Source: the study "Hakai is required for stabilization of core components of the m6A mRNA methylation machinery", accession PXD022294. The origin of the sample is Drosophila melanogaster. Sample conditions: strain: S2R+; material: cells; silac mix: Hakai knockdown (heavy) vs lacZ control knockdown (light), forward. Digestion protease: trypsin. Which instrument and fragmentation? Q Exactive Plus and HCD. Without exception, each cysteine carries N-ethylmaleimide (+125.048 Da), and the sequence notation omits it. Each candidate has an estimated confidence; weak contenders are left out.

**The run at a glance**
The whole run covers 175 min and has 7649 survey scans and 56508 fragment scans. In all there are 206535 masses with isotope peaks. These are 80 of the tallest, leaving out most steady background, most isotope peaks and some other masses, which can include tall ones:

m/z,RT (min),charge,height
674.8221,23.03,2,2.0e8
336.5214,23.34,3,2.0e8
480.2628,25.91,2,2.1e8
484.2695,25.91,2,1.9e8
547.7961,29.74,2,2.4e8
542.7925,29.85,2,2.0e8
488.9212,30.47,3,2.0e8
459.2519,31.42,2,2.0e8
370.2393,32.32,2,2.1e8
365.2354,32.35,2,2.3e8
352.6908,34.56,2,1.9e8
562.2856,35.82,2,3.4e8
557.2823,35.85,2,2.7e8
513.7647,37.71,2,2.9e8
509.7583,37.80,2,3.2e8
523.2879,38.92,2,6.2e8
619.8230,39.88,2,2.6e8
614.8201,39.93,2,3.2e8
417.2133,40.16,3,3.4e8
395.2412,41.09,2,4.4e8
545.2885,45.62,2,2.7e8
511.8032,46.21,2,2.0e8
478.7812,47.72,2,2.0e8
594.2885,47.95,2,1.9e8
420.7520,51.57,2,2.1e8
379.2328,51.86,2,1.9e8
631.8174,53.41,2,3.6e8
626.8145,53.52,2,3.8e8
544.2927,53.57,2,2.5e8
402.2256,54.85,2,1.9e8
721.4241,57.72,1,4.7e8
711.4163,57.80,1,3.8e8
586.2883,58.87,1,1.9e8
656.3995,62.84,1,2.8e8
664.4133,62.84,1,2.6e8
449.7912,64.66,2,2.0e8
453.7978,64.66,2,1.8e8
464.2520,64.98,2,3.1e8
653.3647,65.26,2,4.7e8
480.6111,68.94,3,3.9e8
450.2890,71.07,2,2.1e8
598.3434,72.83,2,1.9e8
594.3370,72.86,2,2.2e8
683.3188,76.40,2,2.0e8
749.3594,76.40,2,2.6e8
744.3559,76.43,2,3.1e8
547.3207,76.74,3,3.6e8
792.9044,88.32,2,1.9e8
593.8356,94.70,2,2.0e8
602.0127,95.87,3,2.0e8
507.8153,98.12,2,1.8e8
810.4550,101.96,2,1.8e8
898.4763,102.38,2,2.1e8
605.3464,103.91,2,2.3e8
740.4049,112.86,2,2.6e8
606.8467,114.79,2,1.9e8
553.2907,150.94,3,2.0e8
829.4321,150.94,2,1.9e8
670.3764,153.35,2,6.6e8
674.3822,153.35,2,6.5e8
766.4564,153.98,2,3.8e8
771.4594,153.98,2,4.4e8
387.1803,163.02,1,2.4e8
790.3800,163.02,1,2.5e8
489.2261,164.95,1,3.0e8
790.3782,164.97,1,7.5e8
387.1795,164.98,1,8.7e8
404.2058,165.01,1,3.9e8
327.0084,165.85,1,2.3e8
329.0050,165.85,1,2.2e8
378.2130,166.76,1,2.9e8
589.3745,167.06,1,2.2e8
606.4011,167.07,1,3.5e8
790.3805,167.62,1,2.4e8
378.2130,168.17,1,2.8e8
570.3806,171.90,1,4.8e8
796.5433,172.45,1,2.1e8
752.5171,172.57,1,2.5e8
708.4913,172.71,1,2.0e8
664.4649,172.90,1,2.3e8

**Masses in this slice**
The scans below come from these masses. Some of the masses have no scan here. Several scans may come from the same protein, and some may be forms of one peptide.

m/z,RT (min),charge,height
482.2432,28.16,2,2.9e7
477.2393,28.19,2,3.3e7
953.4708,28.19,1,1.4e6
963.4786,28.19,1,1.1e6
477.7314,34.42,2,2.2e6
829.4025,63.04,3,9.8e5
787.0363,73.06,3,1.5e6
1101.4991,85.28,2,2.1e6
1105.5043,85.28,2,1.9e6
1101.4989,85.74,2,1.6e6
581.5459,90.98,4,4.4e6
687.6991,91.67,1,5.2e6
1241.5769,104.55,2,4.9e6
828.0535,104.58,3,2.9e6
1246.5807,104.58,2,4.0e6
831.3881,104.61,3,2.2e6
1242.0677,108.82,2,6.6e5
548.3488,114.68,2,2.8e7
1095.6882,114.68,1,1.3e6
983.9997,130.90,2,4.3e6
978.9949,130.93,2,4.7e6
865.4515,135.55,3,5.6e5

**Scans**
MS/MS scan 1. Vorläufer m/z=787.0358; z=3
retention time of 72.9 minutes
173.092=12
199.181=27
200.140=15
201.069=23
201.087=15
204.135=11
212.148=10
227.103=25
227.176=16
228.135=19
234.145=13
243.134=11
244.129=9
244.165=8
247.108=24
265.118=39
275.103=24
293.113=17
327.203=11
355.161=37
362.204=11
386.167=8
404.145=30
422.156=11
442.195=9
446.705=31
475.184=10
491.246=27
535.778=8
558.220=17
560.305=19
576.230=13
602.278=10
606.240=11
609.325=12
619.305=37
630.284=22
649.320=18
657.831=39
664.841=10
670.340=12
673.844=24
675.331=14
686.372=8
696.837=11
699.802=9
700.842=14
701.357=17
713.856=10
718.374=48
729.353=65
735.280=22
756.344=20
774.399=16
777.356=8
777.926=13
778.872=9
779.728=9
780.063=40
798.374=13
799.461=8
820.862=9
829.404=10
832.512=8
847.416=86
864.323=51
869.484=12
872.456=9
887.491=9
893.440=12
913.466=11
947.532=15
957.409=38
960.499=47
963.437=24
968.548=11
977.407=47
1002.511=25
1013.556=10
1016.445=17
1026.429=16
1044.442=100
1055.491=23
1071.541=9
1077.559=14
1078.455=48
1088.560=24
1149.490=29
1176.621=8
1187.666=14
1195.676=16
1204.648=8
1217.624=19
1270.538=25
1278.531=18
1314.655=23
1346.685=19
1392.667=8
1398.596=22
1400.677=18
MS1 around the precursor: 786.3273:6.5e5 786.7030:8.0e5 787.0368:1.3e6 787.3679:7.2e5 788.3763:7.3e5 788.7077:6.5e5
Top candidate: RAEESGVCSPEQLEVQEQSK via the M+1 peak, 0.99
Protein: Protein misato (mst, O01939)
Fragment assignments:
* 234.145 = y2
* 362.204 = y3
* 491.246 = y4
* 619.305 = y5
* 718.374 = y6
* 847.416 = y7
* 960.499 = y8
* 1088.560 = y9
* 1314.655 = y11
* 657.831 = y11(2+)
* 630.284 = b6
* 729.353 = b7
* 957.409 = b8
* 1044.442 = b9
* 1270.538 = b11
* 1398.596 = b12
* 699.802 = b12(2+)
* 756.344 = b13(2+)
* 820.862 = b14(2+)
* 173.092 = y3-NH3(2+)
* 602.278 = y5-NH3
* 829.404 = y7-H2O
* 1071.541 = y9-NH3
* 535.778 = y9-H2O(2+)
* 649.320 = y11-NH3(2+)
* 1026.429 = b9-H2O
* 701.357 = a7
* 1016.445 = a9
* 244.129 = internal SGV
* 355.161 = internal PEQ
* 386.167 = internal QEQ
* 442.195 = internal SPEQ

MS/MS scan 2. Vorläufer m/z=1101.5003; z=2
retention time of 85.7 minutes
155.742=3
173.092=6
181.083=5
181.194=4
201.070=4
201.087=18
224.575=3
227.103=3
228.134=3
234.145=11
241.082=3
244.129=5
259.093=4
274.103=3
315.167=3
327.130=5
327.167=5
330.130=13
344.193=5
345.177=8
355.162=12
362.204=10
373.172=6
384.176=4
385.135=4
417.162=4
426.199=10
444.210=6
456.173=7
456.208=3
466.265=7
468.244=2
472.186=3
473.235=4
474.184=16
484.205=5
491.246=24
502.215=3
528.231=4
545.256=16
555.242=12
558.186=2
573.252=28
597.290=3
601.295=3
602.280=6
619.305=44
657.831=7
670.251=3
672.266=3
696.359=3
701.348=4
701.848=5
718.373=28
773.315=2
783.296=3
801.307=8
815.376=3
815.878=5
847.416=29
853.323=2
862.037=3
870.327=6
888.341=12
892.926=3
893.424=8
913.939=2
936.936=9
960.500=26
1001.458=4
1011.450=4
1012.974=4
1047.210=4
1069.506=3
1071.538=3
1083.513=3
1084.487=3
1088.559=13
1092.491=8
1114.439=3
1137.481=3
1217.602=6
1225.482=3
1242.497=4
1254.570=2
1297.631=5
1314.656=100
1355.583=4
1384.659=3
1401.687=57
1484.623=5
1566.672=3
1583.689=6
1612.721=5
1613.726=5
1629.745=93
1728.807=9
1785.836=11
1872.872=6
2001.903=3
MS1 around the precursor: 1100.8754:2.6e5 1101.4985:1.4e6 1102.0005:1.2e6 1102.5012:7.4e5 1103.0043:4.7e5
Top candidate: AEESGVCSPEQLEVQEQSK, 0.99
Protein: Protein misato (mst, O01939)
Fragment assignments:
* 234.145 = y2
* 362.204 = y3
* 491.246 = y4
* 619.305 = y5
* 718.373 = y6
* 847.416 = y7
* 960.500 = y8
* 1088.559 = y9
* 1217.602 = y10
* 1314.656 = y11
* 657.831 = y11(2+)
* 1401.687 = y12
* 701.348 = y12(2+)
* 1629.745 = y13
* 815.376 = y13(2+)
* 1728.807 = y14
* 1785.836 = y15
* 893.424 = y15(2+)
* 1872.872 = y16
* 936.936 = y16(2+)
* 2001.903 = y17
* 1001.458 = y17(2+)
* 201.087 = b2
* 330.130 = b3
* 417.162 = b4
* 474.184 = b5
* 573.252 = b6
* 801.307 = b7
* 888.341 = b8
* 1114.439 = b10
* 1242.497 = b11
* 1355.583 = b12
* 1484.623 = b13
* 1583.689 = b14
* 344.193 = y3-H2O
* 345.177 = y3-NH3
* 473.235 = y4-H2O
* 601.295 = y5-H2O
* 602.280 = y5-NH3
* 1071.538 = y9-NH3
* 1297.631 = y11-NH3
* 1384.659 = y12-NH3
* 1612.721 = y13-NH3
* 456.173 = b5-H2O
* 555.242 = b6-H2O
* 783.296 = b7-H2O
* 870.327 = b8-H2O
* 1566.672 = b14-NH3
* 173.092 = a2
* 545.256 = a6
* 773.315 = a7
* 1092.491 = precursor-H2O(2+)
* 227.103 = internal PE
* 228.134 = internal VQ
* 241.082 = internal EE-H2O
* 244.129 = internal SGV
* 259.093 = internal EE
* 274.103 = internal ESG
* 355.162 = internal PEQ
* 373.172 = internal ESGV
* 468.244 = internal PEQL
* 472.186 = internal SGVC
* 597.290 = internal PEQLE
* 696.359 = internal PEQLEV
* 701.848 = y12(2+) 13C
* 815.878 = y13(2+) 13C
* 1613.726 = y13-NH3 13C

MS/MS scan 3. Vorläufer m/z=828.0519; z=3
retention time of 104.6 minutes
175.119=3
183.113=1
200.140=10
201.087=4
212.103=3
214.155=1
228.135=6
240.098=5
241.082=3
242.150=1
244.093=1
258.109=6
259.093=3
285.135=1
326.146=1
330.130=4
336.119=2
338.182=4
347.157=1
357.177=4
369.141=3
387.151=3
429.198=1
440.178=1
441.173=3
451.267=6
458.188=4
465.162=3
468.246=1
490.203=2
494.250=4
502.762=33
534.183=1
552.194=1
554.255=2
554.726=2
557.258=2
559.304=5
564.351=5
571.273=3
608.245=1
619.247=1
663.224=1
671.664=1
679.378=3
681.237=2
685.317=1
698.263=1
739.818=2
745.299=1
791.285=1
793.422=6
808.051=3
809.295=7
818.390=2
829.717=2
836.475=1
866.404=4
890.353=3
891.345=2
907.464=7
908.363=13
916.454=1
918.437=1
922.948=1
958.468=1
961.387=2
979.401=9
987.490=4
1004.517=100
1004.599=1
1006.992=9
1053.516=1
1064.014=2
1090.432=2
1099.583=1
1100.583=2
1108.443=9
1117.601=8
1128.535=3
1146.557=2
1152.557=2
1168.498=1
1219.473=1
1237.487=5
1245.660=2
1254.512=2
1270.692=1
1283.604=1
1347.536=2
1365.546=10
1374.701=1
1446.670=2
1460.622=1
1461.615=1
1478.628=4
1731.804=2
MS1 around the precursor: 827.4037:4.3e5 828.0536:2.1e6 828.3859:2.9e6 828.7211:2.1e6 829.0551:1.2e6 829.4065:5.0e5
Top candidate: YGDESEQVAEEQLPNNDILYR, 0.99
Protein: Protein misato (mst, O01939)
Fragment assignments:
* 175.119 = y1
* 338.182 = y2
* 451.267 = y3
* 564.351 = y4
* 679.378 = y5
* 793.422 = y6
* 907.464 = y7
* 1004.517 = y8
* 502.762 = y8(2+)
* 1117.601 = y9
* 559.304 = y9(2+)
* 1245.660 = y10
* 1374.701 = y11
* 336.119 = b3
* 465.162 = b4
* 552.194 = b5
* 681.237 = b6
* 809.295 = b7
* 908.363 = b8
* 979.401 = b9
* 1108.443 = b10
* 1237.487 = b11
* 1365.546 = b12
* 1478.628 = b13
* 987.490 = y8-NH3
* 494.250 = y8-NH3(2+)
* 1099.583 = y9-H2O
* 1100.583 = y9-NH3
* 534.183 = b5-H2O
* 663.224 = b6-H2O
* 791.285 = b7-H2O
* 890.353 = b8-H2O
* 891.345 = b8-NH3
* 961.387 = b9-H2O
* 1090.432 = b10-H2O
* 1219.473 = b11-H2O
* 1347.536 = b12-H2O
* 1460.622 = b13-H2O
* 1461.615 = b13-NH3
* 201.087 = internal AE
* 212.103 = internal PN
* 214.155 = internal QL-CO
* 240.098 = internal EQ-H2O
* 241.082 = internal EE-H2O
* 242.150 = internal QL
* 258.109 = internal EQ
* 259.093 = internal EE
* 326.146 = internal PNN
* 330.130 = internal AEE
* 369.141 = internal EEQ-H2O
* 387.151 = internal EEQ
* 429.198 = internal VAEE
* 441.173 = internal PNND
* 458.188 = internal AEEQ
* 468.246 = internal EQLP
* 554.255 = internal PNNDI
Probably co-isolated: NIENPAIADVYTEHSCAVNVAK, charge 3, m/z 828.40; its peaks: b2 228.135, b3 357.177, y8 916.454, y9 1053.516, y11 1283.604, y12 1446.670, y15 1731.804

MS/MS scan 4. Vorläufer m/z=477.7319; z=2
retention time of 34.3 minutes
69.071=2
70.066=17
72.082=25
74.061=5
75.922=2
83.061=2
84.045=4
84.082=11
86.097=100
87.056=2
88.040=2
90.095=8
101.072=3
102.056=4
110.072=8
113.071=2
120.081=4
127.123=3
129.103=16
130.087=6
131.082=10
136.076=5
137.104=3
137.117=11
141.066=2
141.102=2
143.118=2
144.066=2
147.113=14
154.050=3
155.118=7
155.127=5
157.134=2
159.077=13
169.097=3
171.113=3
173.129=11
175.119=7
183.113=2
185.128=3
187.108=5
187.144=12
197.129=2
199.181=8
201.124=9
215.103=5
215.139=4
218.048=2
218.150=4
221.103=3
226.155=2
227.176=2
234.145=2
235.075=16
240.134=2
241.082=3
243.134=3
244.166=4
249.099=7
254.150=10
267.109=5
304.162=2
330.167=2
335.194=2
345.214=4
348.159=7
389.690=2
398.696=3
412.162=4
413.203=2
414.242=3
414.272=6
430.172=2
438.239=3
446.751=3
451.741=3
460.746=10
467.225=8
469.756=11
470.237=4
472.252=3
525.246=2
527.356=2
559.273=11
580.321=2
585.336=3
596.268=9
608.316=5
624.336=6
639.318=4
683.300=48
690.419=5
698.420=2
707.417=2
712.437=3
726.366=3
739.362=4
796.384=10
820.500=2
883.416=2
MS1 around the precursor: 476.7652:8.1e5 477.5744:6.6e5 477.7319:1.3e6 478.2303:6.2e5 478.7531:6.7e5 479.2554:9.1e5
Top candidate: ASISEYQ[+0.9840]R, 0.99
Protein: Protein misato (mst, O01939)
Fragment assignments:
* 175.119 = y1
* 304.162 = y2
* 467.225 = y3
* 596.268 = y4
* 683.300 = y5
* 796.384 = y6
* 398.696 = y6(2+)
* 883.416 = y7
* 159.077 = b2
* 389.690 = y6-H2O(2+)
* 141.066 = b2-H2O
* 254.150 = b3-H2O
* 131.082 = a2
* 244.166 = a3
* 330.167 = internal ISE
* 84.045 = imm. E-H2O
* 86.097 = imm. L/I
* 102.056 = imm. E
* 136.076 = imm. Y

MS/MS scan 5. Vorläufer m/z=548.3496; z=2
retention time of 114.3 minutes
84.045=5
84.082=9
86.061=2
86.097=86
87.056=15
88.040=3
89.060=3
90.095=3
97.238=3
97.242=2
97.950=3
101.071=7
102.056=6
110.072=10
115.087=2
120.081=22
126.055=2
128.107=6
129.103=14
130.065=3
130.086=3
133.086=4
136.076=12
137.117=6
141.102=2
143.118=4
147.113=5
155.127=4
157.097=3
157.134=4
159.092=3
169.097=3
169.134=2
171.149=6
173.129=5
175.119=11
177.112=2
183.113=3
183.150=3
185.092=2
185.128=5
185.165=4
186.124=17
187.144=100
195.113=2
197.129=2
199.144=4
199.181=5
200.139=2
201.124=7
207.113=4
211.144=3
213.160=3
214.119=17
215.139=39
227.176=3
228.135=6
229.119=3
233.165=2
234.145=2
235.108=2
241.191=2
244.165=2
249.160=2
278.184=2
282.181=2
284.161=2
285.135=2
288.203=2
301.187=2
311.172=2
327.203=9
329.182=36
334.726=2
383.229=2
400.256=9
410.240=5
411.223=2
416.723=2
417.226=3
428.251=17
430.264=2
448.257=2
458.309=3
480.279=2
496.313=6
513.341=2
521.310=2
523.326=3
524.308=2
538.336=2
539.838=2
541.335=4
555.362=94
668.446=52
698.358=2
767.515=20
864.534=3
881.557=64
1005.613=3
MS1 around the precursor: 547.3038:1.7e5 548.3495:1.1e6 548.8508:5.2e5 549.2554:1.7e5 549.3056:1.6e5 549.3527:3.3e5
Top candidate: TLNVLPGLIR, 0.99
Protein: Protein misato (mst, O01939)
Fragment assignments:
* 175.119 = y1
* 288.203 = y2
* 458.309 = y4
* 555.362 = y5
* 278.184 = y5(2+)
* 668.446 = y6
* 334.726 = y6(2+)
* 767.515 = y7
* 881.557 = y8
* 215.139 = b2
* 329.182 = b3
* 428.251 = b4
* 541.335 = b5
* 538.336 = y5-NH3
* 864.534 = y8-NH3
* 197.129 = b2-H2O
* 311.172 = b3-H2O
* 410.240 = b4-H2O
* 411.223 = b4-NH3
* 523.326 = b5-H2O
* 524.308 = b5-NH3
* 187.144 = a2
* 301.187 = a3
* 400.256 = a4
* 513.341 = a5
* 539.838 = precursor-NH3(2+)
* 183.150 = internal LP-CO
* 185.165 = internal VL-CO
* 186.124 = internal NV-CO
* 199.181 = internal LI-CO
* 200.139 = internal LN-CO
* 211.144 = internal LP
* 213.160 = internal VL
* 214.119 = internal NV
* 227.176 = internal LI
* 228.135 = internal LN
* 327.203 = internal LNV
* 86.097 = imm. L/I
* 87.056 = imm. N

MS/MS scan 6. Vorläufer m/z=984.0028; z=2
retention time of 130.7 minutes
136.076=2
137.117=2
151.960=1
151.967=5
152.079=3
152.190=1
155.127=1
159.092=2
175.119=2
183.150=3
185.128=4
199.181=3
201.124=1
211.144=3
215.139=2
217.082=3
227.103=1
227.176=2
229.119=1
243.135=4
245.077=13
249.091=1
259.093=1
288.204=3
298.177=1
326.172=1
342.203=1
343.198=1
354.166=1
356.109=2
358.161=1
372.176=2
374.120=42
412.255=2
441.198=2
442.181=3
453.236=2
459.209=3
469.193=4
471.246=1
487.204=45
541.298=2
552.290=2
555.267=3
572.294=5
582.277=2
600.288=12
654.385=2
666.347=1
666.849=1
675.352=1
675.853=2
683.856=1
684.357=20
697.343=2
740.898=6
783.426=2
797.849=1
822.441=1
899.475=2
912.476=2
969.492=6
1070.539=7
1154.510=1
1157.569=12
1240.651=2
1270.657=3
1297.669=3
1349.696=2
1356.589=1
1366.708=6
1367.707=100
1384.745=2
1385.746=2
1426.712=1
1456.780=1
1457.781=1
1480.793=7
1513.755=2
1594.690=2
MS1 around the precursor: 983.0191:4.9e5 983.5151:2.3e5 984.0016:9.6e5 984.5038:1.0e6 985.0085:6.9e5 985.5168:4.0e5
Top candidate: DEELLPLSTGEELEQVR[+10.0083], 0.99
Protein: Protein misato (mst, O01939)
Fragment assignments:
* 185.128 = y1
* 412.255 = y3
* 541.298 = y4
* 654.385 = y5
* 783.426 = y6
* 912.476 = y7
* 969.492 = y8
* 1070.539 = y9
* 1157.569 = y10
* 1270.657 = y11
* 1367.707 = y12
* 684.357 = y12(2+)
* 1480.793 = y13
* 740.898 = y13(2+)
* 245.077 = b2
* 374.120 = b3
* 487.204 = b4
* 600.288 = b5
* 697.343 = b6
* 1349.696 = y12-H2O
* 675.352 = y12-H2O(2+)
* 356.109 = b3-H2O
* 469.193 = b4-H2O
* 582.277 = b5-H2O
* 217.082 = a2
* 459.209 = a4
* 572.294 = a5
* 183.150 = internal LP-CO
* 199.181 = internal LL-CO
* 201.124 = internal LS
* 211.144 = internal LP
* 215.139 = internal EL-CO
* 227.176 = internal LL
* 243.135 = internal EL
* 259.093 = internal EE
* 298.177 = internal PLS
* 354.166 = internal EEL-H2O
* 372.176 = internal EEL
* 675.853 = y12-H2O(2+) 13C

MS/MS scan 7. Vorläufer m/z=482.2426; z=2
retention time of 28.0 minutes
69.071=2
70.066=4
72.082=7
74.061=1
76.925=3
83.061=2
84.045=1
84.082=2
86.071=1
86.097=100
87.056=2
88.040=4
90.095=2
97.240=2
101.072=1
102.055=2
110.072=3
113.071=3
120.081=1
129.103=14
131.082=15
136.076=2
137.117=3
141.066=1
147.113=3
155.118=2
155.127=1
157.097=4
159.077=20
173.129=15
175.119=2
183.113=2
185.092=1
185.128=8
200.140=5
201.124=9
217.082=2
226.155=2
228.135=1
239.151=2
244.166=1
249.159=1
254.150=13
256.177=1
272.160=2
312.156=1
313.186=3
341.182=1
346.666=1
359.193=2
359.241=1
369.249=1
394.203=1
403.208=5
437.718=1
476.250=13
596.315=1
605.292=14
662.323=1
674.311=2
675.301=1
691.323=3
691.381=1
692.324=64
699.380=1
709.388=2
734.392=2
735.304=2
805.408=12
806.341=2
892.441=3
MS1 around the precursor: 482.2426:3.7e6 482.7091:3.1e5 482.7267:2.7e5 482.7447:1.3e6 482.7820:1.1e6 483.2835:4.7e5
Compared with scan 4, the neutral mass is about 9.02 Da heavier. Recurring here: scan 4's b2. Shifted by that mass: scan 4's y2 to 313.186, y3 to 476.250, y4 to 605.292, y5 to 692.324, y6 to 805.408.
Top candidate: ASISEYQR[+10.0083], 0.99
Protein: Protein misato (mst, O01939)
Fragment assignments:
* 185.128 = y1
* 313.186 = y2
* 476.250 = y3
* 605.292 = y4
* 692.324 = y5
* 346.666 = y5(2+)
* 805.408 = y6
* 403.208 = y6(2+)
* 892.441 = y7
* 159.077 = b2
* 272.160 = b3
* 359.193 = b4
* 674.311 = y5-H2O
* 675.301 = y5-NH3
* 394.203 = y6-H2O(2+)
* 437.718 = y7-H2O(2+)
* 141.066 = b2-H2O
* 254.150 = b3-H2O
* 341.182 = b4-H2O
* 131.082 = a2
* 244.166 = a3
* 173.129 = internal SI-CO
* 183.113 = internal SI-H2O
* 201.124 = internal SI
* 217.082 = internal SE
* 84.045 = imm. E-H2O
* 86.097 = imm. L/I
* 101.072 = imm. Q
* 102.055 = imm. E
* 136.076 = imm. Y

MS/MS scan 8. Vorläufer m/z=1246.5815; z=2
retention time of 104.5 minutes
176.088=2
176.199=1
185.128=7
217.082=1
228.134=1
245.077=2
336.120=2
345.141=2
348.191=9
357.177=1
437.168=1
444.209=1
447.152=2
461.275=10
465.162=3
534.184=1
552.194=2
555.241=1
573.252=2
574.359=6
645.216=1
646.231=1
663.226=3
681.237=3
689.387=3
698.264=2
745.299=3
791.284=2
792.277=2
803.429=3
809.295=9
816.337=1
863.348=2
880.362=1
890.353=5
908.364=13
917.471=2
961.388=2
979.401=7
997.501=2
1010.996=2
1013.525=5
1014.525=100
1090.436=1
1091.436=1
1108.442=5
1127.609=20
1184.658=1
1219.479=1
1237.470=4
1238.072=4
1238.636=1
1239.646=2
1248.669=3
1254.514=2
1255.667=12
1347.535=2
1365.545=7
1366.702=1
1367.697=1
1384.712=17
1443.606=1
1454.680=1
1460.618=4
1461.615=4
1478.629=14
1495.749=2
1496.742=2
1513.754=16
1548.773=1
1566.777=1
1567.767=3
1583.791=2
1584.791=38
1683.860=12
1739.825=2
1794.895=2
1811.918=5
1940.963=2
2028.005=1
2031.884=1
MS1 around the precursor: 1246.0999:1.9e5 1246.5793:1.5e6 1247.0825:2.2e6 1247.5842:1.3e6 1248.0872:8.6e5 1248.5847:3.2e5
Relative to scan 3, this peptide measures about 10.01 Da heavier. Recurring here: scan 3's b5, b6, b7, b8, b9, b10, b12 and b13. Shifted by that mass: that scan's y1 to 185.128, y2 to 348.191, y3 to 461.275, y4 to 574.359, y5 to 689.387.
Top candidate: YGDESEQVAEEQLPNNDILYR[+10.0083], 0.98
Protein: Protein misato (mst, O01939)
Fragment assignments:
* 185.128 = y1
* 348.191 = y2
* 461.275 = y3
* 574.359 = y4
* 689.387 = y5
* 803.429 = y6
* 917.471 = y7
* 1014.525 = y8
* 1127.609 = y9
* 1255.667 = y10
* 1384.712 = y11
* 1513.754 = y12
* 1584.791 = y13
* 1683.860 = y14
* 1811.918 = y15
* 1940.963 = y16
* 2028.005 = y17
* 336.120 = b3
* 465.162 = b4
* 552.194 = b5
* 681.237 = b6
* 809.295 = b7
* 908.364 = b8
* 979.401 = b9
* 1108.442 = b10
* 1365.545 = b12
* 1478.629 = b13
* 2031.884 = b18
* 997.501 = y8-NH3
* 1238.636 = y10-NH3
* 1366.702 = y11-H2O
* 1495.749 = y12-H2O
* 1566.777 = y13-H2O
* 1567.767 = y13-NH3
* 1794.895 = y15-NH3
* 447.152 = b4-H2O
* 534.184 = b5-H2O
* 663.226 = b6-H2O
* 791.284 = b7-H2O
* 890.353 = b8-H2O
* 961.388 = b9-H2O
* 1090.436 = b10-H2O
* 1219.479 = b11-H2O
* 1347.535 = b12-H2O
* 1460.618 = b13-H2O
* 1461.615 = b13-NH3
* 437.168 = a4
* 1238.072 = precursor-NH3(2+)
* 217.082 = internal ES
* 228.134 = internal QV
* 245.077 = internal DE
* 345.141 = internal SEQ
* 357.177 = internal EQV
* 444.209 = internal SEQV
* 1091.436 = b10-H2O 13C
* 1239.646 = y10-NH3 13C
* 1367.697 = y11-H2O 13C
* 1496.742 = y12-H2O 13C

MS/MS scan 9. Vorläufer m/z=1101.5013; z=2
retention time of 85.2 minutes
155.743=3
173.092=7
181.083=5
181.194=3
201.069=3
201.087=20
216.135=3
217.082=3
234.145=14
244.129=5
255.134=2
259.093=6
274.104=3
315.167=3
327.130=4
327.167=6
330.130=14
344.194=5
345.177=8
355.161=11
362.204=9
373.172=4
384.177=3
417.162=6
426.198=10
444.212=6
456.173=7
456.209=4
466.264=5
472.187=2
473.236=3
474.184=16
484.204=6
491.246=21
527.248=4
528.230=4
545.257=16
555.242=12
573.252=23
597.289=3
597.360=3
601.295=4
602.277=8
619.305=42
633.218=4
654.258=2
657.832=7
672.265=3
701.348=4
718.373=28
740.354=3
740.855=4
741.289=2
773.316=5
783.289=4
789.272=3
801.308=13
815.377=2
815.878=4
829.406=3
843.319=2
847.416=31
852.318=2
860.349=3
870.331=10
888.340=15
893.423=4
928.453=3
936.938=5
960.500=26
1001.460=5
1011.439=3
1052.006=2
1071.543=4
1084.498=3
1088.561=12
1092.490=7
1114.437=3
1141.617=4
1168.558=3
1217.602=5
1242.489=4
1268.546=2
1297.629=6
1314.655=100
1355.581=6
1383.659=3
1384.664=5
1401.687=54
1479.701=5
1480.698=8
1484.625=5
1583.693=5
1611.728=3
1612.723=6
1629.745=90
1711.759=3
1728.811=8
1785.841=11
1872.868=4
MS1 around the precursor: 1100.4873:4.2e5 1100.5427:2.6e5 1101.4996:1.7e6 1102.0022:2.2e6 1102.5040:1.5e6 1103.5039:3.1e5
The same precursor as scan 2 and at about the same time. Shared peaks include that scan's y13, y13(2+), y14, y15, y15(2+), y16, y16(2+) and y17(2+).
Top candidate: AEESGVCSPEQLEVQEQSK, 0.99
Protein: Protein misato (mst, O01939)
Fragment assignments:
* 234.145 = y2
* 362.204 = y3
* 491.246 = y4
* 619.305 = y5
* 718.373 = y6
* 847.416 = y7
* 960.500 = y8
* 1088.561 = y9
* 1217.602 = y10
* 1314.655 = y11
* 657.832 = y11(2+)
* 1401.687 = y12
* 701.348 = y12(2+)
* 1629.745 = y13
* 815.377 = y13(2+)
* 1728.811 = y14
* 1785.841 = y15
* 893.423 = y15(2+)
* 1872.868 = y16
* 936.938 = y16(2+)
* 1001.460 = y17(2+)
* 201.087 = b2
* 330.130 = b3
* 417.162 = b4
* 474.184 = b5
* 573.252 = b6
* 801.308 = b7
* 888.340 = b8
* 1114.437 = b10
* 1242.489 = b11
* 1355.581 = b12
* 1484.625 = b13
* 1583.693 = b14
* 1711.759 = b15
* 216.135 = y2-H2O
* 344.194 = y3-H2O
* 345.177 = y3-NH3
* 473.236 = y4-H2O
* 601.295 = y5-H2O
* 602.277 = y5-NH3
* 829.406 = y7-H2O
* 1297.629 = y11-NH3
* 1384.664 = y12-NH3
* 1611.728 = y13-H2O
* 1612.723 = y13-NH3
* 456.173 = b5-H2O
* 555.242 = b6-H2O
* 870.331 = b8-H2O
* 173.092 = a2
* 545.257 = a6
* 773.316 = a7
* 860.349 = a8
* 1092.490 = precursor-H2O(2+)
* 217.082 = internal ES
* 244.129 = internal SGV
* 259.093 = internal EE
* 274.104 = internal ESG
* 355.161 = internal PEQ
* 373.172 = internal ESGV
* 472.187 = internal SGVC
* 597.289 = internal PEQLE
* 815.878 = y13(2+) 13C

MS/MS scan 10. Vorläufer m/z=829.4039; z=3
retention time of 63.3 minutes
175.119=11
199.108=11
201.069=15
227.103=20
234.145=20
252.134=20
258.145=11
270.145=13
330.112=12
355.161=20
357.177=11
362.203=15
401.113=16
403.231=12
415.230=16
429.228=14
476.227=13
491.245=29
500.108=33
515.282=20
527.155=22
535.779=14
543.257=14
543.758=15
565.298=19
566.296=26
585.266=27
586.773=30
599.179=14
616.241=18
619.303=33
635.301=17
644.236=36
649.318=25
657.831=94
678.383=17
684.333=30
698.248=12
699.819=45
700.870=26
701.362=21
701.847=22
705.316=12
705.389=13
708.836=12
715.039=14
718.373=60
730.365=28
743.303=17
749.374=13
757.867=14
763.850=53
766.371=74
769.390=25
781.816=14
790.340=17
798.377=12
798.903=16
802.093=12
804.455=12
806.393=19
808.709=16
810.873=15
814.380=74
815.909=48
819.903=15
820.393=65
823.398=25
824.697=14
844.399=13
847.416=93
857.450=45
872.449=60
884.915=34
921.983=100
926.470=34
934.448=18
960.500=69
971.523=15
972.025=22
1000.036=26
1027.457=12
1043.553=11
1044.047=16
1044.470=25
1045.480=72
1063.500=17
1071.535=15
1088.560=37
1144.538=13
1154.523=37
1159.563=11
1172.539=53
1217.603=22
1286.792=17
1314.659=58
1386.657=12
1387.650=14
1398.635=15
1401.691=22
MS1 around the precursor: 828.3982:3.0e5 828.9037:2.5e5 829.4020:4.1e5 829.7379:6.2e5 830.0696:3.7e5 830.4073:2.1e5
Against scan 9, the neutral mass is about 284.20 Da heavier. Shared peaks include that scan's y6, y7, y8, y9, y10, y11, y11(2+) and y12. Shifted by that mass: that scan's b4 to 701.362 (b6 here), b6 to 857.450 (b8 here), b8 to 1172.539 (b10 here), b10 to 1398.635 (b12 here).
Top candidate: KRAEESGVCSPEQLEVQEQSK, 0.99
Protein: Protein misato (mst, O01939)
Fragment assignments:
* 234.145 = y2
* 362.203 = y3
* 491.245 = y4
* 619.303 = y5
* 718.373 = y6
* 847.416 = y7
* 960.500 = y8
* 1088.560 = y9
* 1217.603 = y10
* 1314.659 = y11
* 657.831 = y11(2+)
* 1401.691 = y12
* 701.362 = b6
* 857.450 = b8
* 429.228 = b8(2+)
* 543.257 = b9(2+)
* 1172.539 = b10
* 586.773 = b10(2+)
* 635.301 = b11(2+)
* 1398.635 = b12
* 699.819 = b12(2+)
* 763.850 = b13(2+)
* 820.393 = b14(2+)
* 884.915 = b15(2+)
* 934.448 = b16(2+)
* 1071.535 = y9-NH3
* 535.779 = y9-H2O(2+)
* 649.318 = y11-NH3(2+)
* 684.333 = b6-NH3
* 1154.523 = b10-H2O
* 1144.538 = a10
* 823.398 = precursor-H2O(3+)
* 199.108 = internal PE-CO
* 227.103 = internal PE
* 355.161 = internal PEQ
* 357.177 = internal EVQ
* 543.758 = b9(2+) 13C

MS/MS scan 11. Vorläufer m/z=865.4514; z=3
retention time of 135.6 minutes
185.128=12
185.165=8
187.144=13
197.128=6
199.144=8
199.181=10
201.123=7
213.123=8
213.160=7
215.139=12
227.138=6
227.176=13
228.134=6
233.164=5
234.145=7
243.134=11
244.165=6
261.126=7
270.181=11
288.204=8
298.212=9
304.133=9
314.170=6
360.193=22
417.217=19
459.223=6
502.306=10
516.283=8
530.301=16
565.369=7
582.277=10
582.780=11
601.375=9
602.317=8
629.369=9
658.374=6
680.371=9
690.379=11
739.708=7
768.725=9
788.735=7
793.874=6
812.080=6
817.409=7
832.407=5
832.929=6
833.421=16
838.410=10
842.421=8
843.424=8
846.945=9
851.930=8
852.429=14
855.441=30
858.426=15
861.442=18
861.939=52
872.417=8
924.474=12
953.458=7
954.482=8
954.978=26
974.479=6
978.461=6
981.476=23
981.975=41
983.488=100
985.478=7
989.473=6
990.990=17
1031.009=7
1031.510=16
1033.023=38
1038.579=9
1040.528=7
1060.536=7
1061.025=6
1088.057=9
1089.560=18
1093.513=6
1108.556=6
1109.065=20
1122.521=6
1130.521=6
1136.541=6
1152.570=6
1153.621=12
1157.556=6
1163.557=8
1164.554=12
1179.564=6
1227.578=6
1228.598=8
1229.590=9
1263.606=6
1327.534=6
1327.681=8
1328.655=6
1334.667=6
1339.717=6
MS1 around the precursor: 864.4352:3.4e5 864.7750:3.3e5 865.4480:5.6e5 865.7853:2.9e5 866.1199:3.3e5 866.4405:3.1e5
Top candidate: unassigned

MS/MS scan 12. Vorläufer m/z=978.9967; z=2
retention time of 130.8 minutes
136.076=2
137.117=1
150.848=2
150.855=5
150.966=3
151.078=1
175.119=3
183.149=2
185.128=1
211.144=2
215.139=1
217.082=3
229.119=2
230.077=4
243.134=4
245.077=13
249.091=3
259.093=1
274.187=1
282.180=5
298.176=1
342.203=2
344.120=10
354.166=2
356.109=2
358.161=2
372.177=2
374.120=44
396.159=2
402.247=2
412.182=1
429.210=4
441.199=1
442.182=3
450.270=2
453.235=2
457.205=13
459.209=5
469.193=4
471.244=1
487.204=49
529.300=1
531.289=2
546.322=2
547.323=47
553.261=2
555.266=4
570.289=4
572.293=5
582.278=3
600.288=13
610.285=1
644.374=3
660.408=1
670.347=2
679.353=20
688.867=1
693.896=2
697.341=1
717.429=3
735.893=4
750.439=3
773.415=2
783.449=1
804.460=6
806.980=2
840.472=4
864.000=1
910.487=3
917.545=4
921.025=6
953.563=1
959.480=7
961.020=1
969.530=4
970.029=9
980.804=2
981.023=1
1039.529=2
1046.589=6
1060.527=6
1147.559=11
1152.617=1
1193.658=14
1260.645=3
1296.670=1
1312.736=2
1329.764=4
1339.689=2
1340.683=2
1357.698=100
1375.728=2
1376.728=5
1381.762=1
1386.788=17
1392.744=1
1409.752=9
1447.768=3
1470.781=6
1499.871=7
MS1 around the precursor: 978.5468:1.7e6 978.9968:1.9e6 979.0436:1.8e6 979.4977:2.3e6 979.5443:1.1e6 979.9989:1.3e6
Compared with scan 6, the neutral mass is about 10.01 Da lighter. The peaks in common include scan 6's b2, b3, b4, b5 and b6. Shifted by that mass: that scan's y1 to 175.119, y3 to 402.247, y4 to 531.289, y5 to 644.374, y6 to 773.415.
Top candidate: DEELLPLSTGEELEQVR, 0.99
Protein: Protein misato (mst, O01939)
Fragment assignments:
* 175.119 = y1
* 274.187 = y2
* 402.247 = y3
* 531.289 = y4
* 644.374 = y5
* 773.415 = y6
* 959.480 = y8
* 1060.527 = y9
* 1147.559 = y10
* 1260.645 = y11
* 1357.698 = y12
* 679.353 = y12(2+)
* 1470.781 = y13
* 735.893 = y13(2+)
* 245.077 = b2
* 374.120 = b3
* 487.204 = b4
* 600.288 = b5
* 697.341 = b6
* 1339.689 = y12-H2O
* 670.347 = y12-H2O(2+)
* 356.109 = b3-H2O
* 469.193 = b4-H2O
* 582.278 = b5-H2O
* 217.082 = a2
* 459.209 = a4
* 572.293 = a5
* 183.149 = internal LP-CO
* 211.144 = internal LP
* 215.139 = internal EL-CO
* 243.134 = internal EL
* 259.093 = internal EE
* 298.176 = internal PLS
* 354.166 = internal EEL-H2O
* 372.177 = internal EEL
* 1340.683 = y12-H2O 13C

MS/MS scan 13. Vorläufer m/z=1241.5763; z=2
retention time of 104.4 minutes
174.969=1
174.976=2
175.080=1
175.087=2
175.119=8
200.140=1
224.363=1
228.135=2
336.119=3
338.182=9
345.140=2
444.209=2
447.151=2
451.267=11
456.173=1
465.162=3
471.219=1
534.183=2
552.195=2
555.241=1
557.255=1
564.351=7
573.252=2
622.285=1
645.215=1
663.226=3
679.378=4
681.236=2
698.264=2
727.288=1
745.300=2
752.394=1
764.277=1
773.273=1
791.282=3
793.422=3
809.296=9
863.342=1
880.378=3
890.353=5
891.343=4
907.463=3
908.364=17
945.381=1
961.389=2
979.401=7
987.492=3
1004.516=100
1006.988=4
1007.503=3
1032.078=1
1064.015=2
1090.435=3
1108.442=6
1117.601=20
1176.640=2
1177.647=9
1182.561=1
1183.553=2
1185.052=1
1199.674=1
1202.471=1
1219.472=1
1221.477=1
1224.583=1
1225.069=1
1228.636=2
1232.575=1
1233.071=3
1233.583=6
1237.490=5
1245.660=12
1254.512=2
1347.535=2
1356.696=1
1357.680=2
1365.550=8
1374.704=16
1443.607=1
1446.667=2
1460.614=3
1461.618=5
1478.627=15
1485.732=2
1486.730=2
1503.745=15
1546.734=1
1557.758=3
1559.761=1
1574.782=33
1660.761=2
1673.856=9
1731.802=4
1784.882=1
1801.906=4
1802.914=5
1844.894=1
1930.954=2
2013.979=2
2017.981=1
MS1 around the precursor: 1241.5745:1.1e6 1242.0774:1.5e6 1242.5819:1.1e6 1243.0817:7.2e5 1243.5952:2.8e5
Same neutral mass as scan 3, at another charge and at about the same time. The peaks in common include that scan's y4, y5, y6, y7, y8, y9, y10 and y11.
Top candidate: YGDESEQVAEEQLPNNDILYR, 0.98
Protein: Protein misato (mst, O01939)
Fragment assignments:
* 175.119 = y1
* 338.182 = y2
* 451.267 = y3
* 564.351 = y4
* 679.378 = y5
* 793.422 = y6
* 907.463 = y7
* 1004.516 = y8
* 1117.601 = y9
* 1245.660 = y10
* 1374.704 = y11
* 1503.745 = y12
* 1574.782 = y13
* 1673.856 = y14
* 1801.906 = y15
* 1930.954 = y16
* 2017.981 = y17
* 336.119 = b3
* 465.162 = b4
* 552.195 = b5
* 681.236 = b6
* 809.296 = b7
* 908.364 = b8
* 979.401 = b9
* 1108.442 = b10
* 1237.490 = b11
* 1365.550 = b12
* 1478.627 = b13
* 987.492 = y8-NH3
* 1228.636 = y10-NH3
* 1356.696 = y11-H2O
* 1357.680 = y11-NH3
* 1485.732 = y12-H2O
* 1486.730 = y12-NH3
* 1557.758 = y13-NH3
* 1784.882 = y15-NH3
* 447.151 = b4-H2O
* 534.183 = b5-H2O
* 663.226 = b6-H2O
* 791.282 = b7-H2O
* 890.353 = b8-H2O
* 891.343 = b8-NH3
* 961.389 = b9-H2O
* 1090.435 = b10-H2O
* 1219.472 = b11-H2O
* 1347.535 = b12-H2O
* 1460.614 = b13-H2O
* 1232.575 = precursor-H2O(2+)
* 1233.071 = precursor-NH3(2+)
* 200.140 = internal QV-CO
* 228.135 = internal QV
* 345.140 = internal SEQ
* 444.209 = internal SEQV
* 1461.618 = b13-H2O 13C
* 1802.914 = y15 13C

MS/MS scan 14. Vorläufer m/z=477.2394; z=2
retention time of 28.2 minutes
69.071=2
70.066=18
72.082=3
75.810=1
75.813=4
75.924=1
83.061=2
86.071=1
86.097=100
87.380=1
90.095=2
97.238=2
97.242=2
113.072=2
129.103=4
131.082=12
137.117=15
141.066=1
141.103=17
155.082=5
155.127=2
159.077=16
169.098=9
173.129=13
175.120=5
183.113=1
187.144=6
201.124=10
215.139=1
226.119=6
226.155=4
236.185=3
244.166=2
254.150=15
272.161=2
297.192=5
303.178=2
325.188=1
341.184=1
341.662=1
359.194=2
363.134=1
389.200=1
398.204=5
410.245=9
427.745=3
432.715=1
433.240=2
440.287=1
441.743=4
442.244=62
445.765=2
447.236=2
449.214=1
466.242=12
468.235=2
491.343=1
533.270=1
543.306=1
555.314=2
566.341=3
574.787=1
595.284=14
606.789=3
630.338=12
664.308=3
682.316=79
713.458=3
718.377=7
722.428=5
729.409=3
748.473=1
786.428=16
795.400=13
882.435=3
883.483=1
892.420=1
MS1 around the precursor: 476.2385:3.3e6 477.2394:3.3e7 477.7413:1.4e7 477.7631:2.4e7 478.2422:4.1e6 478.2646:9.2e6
Against scan 4, the neutral mass is about 0.99 Da lighter. The peaks in common include that scan's b2 and y1. Shifted by that mass: that scan's y2 to 303.178, y3 to 466.242, y4 to 595.284, y5 to 682.316, y6 to 795.400.
Top candidate: ASISEYQR, 0.99
Protein: Protein misato (mst, O01939)
Fragment assignments:
* 175.120 = y1
* 303.178 = y2
* 466.242 = y3
* 595.284 = y4
* 682.316 = y5
* 341.662 = y5(2+)
* 795.400 = y6
* 398.204 = y6(2+)
* 882.435 = y7
* 159.077 = b2
* 272.161 = b3
* 359.194 = b4
* 449.214 = y3-NH3
* 664.308 = y5-H2O
* 389.200 = y6-H2O(2+)
* 432.715 = y7-H2O(2+)
* 141.066 = b2-H2O
* 254.150 = b3-H2O
* 341.184 = b4-H2O
* 131.082 = a2
* 244.166 = a3
* 468.235 = precursor-H2O(2+)
* 173.129 = internal SI-CO
* 183.113 = internal SI-H2O
* 201.124 = internal SI
* 86.097 = imm. L/I

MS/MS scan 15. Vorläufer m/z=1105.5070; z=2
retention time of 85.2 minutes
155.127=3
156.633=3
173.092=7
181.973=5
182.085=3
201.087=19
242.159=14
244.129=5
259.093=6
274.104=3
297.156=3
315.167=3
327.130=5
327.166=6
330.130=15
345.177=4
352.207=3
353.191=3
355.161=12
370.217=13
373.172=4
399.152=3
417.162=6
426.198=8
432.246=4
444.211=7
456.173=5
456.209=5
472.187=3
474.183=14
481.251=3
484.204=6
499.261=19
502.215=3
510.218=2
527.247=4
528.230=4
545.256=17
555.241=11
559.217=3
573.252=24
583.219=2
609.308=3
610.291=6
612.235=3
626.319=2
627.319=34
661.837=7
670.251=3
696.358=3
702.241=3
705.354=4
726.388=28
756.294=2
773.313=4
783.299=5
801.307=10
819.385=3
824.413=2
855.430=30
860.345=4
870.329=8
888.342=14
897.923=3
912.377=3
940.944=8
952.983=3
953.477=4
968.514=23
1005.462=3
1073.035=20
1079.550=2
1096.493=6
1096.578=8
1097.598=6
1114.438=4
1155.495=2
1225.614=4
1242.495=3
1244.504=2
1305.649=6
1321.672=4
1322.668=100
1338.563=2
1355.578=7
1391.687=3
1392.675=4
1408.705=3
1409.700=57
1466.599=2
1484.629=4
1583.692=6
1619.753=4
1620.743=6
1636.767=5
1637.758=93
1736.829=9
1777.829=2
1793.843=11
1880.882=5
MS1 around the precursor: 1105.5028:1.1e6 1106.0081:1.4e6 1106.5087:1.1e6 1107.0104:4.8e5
Compared with scan 9, the neutral mass is about 8.01 Da heavier. The peaks in common include that scan's b6, b7, b8, b10, b11, b12, b13 and b14. Shifted by that mass: that scan's y2 to 242.159, y3 to 370.217, y4 to 499.261, y5 to 627.319, y6 to 726.388.
Top candidate: AEESGVCSPEQLEVQEQSK[+8.0142], 0.99
Protein: Protein misato (mst, O01939)
Fragment assignments:
* 155.127 = y1
* 242.159 = y2
* 370.217 = y3
* 499.261 = y4
* 627.319 = y5
* 726.388 = y6
* 855.430 = y7
* 968.514 = y8
* 1096.578 = y9
* 1225.614 = y10
* 1322.668 = y11
* 661.837 = y11(2+)
* 1409.700 = y12
* 705.354 = y12(2+)
* 1637.758 = y13
* 819.385 = y13(2+)
* 1736.829 = y14
* 1793.843 = y15
* 1880.882 = y16
* 940.944 = y16(2+)
* 1005.462 = y17(2+)
* 201.087 = b2
* 330.130 = b3
* 417.162 = b4
* 474.183 = b5
* 573.252 = b6
* 801.307 = b7
* 888.342 = b8
* 1114.438 = b10
* 1242.495 = b11
* 1355.578 = b12
* 1484.629 = b13
* 1583.692 = b14
* 352.207 = y3-H2O
* 353.191 = y3-NH3
* 481.251 = y4-H2O
* 609.308 = y5-H2O
* 610.291 = y5-NH3
* 1079.550 = y9-NH3
* 1305.649 = y11-NH3
* 1391.687 = y12-H2O
* 1392.675 = y12-NH3
* 1619.753 = y13-H2O
* 1620.743 = y13-NH3
* 399.152 = b4-H2O
* 456.173 = b5-H2O
* 555.241 = b6-H2O
* 783.299 = b7-H2O
* 870.329 = b8-H2O
* 1338.563 = b12-NH3
* 1466.599 = b13-H2O
* 173.092 = a2
* 545.256 = a6
* 773.313 = a7
* 860.345 = a8
* 1096.493 = precursor-H2O(2+)
* 244.129 = internal SGV
* 259.093 = internal EE
* 274.104 = internal ESG
* 355.161 = internal PEQ
* 373.172 = internal ESGV
* 472.187 = internal SGVC
* 696.358 = internal PEQLEV

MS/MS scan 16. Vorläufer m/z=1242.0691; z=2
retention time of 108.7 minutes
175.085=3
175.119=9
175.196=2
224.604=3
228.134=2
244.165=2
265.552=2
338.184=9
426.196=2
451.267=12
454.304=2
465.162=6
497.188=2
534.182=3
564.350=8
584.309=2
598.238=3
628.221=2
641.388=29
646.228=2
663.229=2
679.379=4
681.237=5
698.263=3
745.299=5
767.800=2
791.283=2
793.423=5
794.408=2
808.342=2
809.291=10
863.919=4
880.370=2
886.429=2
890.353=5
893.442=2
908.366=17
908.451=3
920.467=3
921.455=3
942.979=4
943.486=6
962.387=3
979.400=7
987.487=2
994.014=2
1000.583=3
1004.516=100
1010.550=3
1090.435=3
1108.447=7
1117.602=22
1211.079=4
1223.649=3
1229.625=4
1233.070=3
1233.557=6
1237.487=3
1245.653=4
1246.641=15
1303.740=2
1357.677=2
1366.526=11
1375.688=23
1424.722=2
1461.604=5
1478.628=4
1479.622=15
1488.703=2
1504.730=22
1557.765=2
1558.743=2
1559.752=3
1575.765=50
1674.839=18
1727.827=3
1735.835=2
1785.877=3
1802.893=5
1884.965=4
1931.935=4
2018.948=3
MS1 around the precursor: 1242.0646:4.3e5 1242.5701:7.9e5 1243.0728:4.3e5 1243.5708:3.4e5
Compared with scan 13, this peptide measures about 0.99 Da heavier. Shared peaks include that scan's y1, y2, y3, y4, y5, y6, y8 and y9. Moved by the same mass: that scan's b12 to 1366.526, b13 to 1479.622, y10 to 1246.641, y11 to 1375.688, y12 to 1504.730.
Top candidate: YGDESEQVAEEQ[+0.9840]LPNNDILYR, 0.99
Protein: Protein misato (mst, O01939)
Fragment assignments:
* 175.119 = y1
* 338.184 = y2
* 451.267 = y3
* 564.350 = y4
* 679.379 = y5
* 793.423 = y6
* 1004.516 = y8
* 1117.602 = y9
* 1246.641 = y10
* 1375.688 = y11
* 1504.730 = y12
* 1575.765 = y13
* 1674.839 = y14
* 1802.893 = y15
* 1931.935 = y16
* 465.162 = b4
* 681.237 = b6
* 809.291 = b7
* 908.366 = b8
* 979.400 = b9
* 1108.447 = b10
* 1237.487 = b11
* 1366.526 = b12
* 1479.622 = b13
* 987.487 = y8-NH3
* 1229.625 = y10-NH3
* 1357.677 = y11-H2O
* 1557.765 = y13-H2O
* 1558.743 = y13-NH3
* 1785.877 = y15-NH3
* 893.442 = y15-NH3(2+)
* 534.182 = b5-H2O
* 663.229 = b6-H2O
* 791.283 = b7-H2O
* 890.353 = b8-H2O
* 1090.435 = b10-H2O
* 1461.604 = b13-H2O
* 880.370 = a8
* 1233.070 = precursor-H2O(2+)
* 1233.557 = precursor-NH3(2+)
* 228.134 = internal QV
* 1559.752 = y13-NH3 13C

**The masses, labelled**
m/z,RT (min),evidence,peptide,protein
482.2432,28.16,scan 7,ASISEYQR[+10.0083],mst
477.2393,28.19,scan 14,ASISEYQR,mst
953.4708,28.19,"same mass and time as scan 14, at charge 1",ASISEYQR,mst
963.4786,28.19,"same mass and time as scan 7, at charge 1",ASISEYQR[+10.0083],mst
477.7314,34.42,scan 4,ASISEYQ[+0.9840]R,mst
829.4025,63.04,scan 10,KRAEESGVCSPEQLEVQEQSK,mst
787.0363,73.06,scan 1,RAEESGVCSPEQLEVQEQSK via the M+1 peak,mst
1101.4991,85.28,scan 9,AEESGVCSPEQLEVQEQSK,mst
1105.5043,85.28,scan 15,AEESGVCSPEQLEVQEQSK[+8.0142],mst
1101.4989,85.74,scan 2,AEESGVCSPEQLEVQEQSK,mst
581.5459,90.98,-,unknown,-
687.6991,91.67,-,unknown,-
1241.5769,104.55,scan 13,YGDESEQVAEEQLPNNDILYR,mst
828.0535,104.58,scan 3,YGDESEQVAEEQLPNNDILYR,mst
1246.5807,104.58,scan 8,YGDESEQVAEEQLPNNDILYR[+10.0083],mst
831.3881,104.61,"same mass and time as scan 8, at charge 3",YGDESEQVAEEQLPNNDILYR[+10.0083],mst
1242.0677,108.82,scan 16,YGDESEQVAEEQ[+0.9840]LPNNDILYR,mst
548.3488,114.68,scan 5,TLNVLPGLIR,mst
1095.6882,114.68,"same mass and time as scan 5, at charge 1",TLNVLPGLIR,mst
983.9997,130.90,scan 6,DEELLPLSTGEELEQVR[+10.0083],mst
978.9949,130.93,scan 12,DEELLPLSTGEELEQVR,mst
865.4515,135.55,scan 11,unknown,-

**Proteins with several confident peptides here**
- Scans 1, 2, 3, 4, 5, 6, 7, 8, 9, 10, 12, 13, 14, 15 and 16: 7 peptides of Protein misato (mst, O01939). These scans cover residues 33-53, 94-139 and 173-182 of its 574 residues.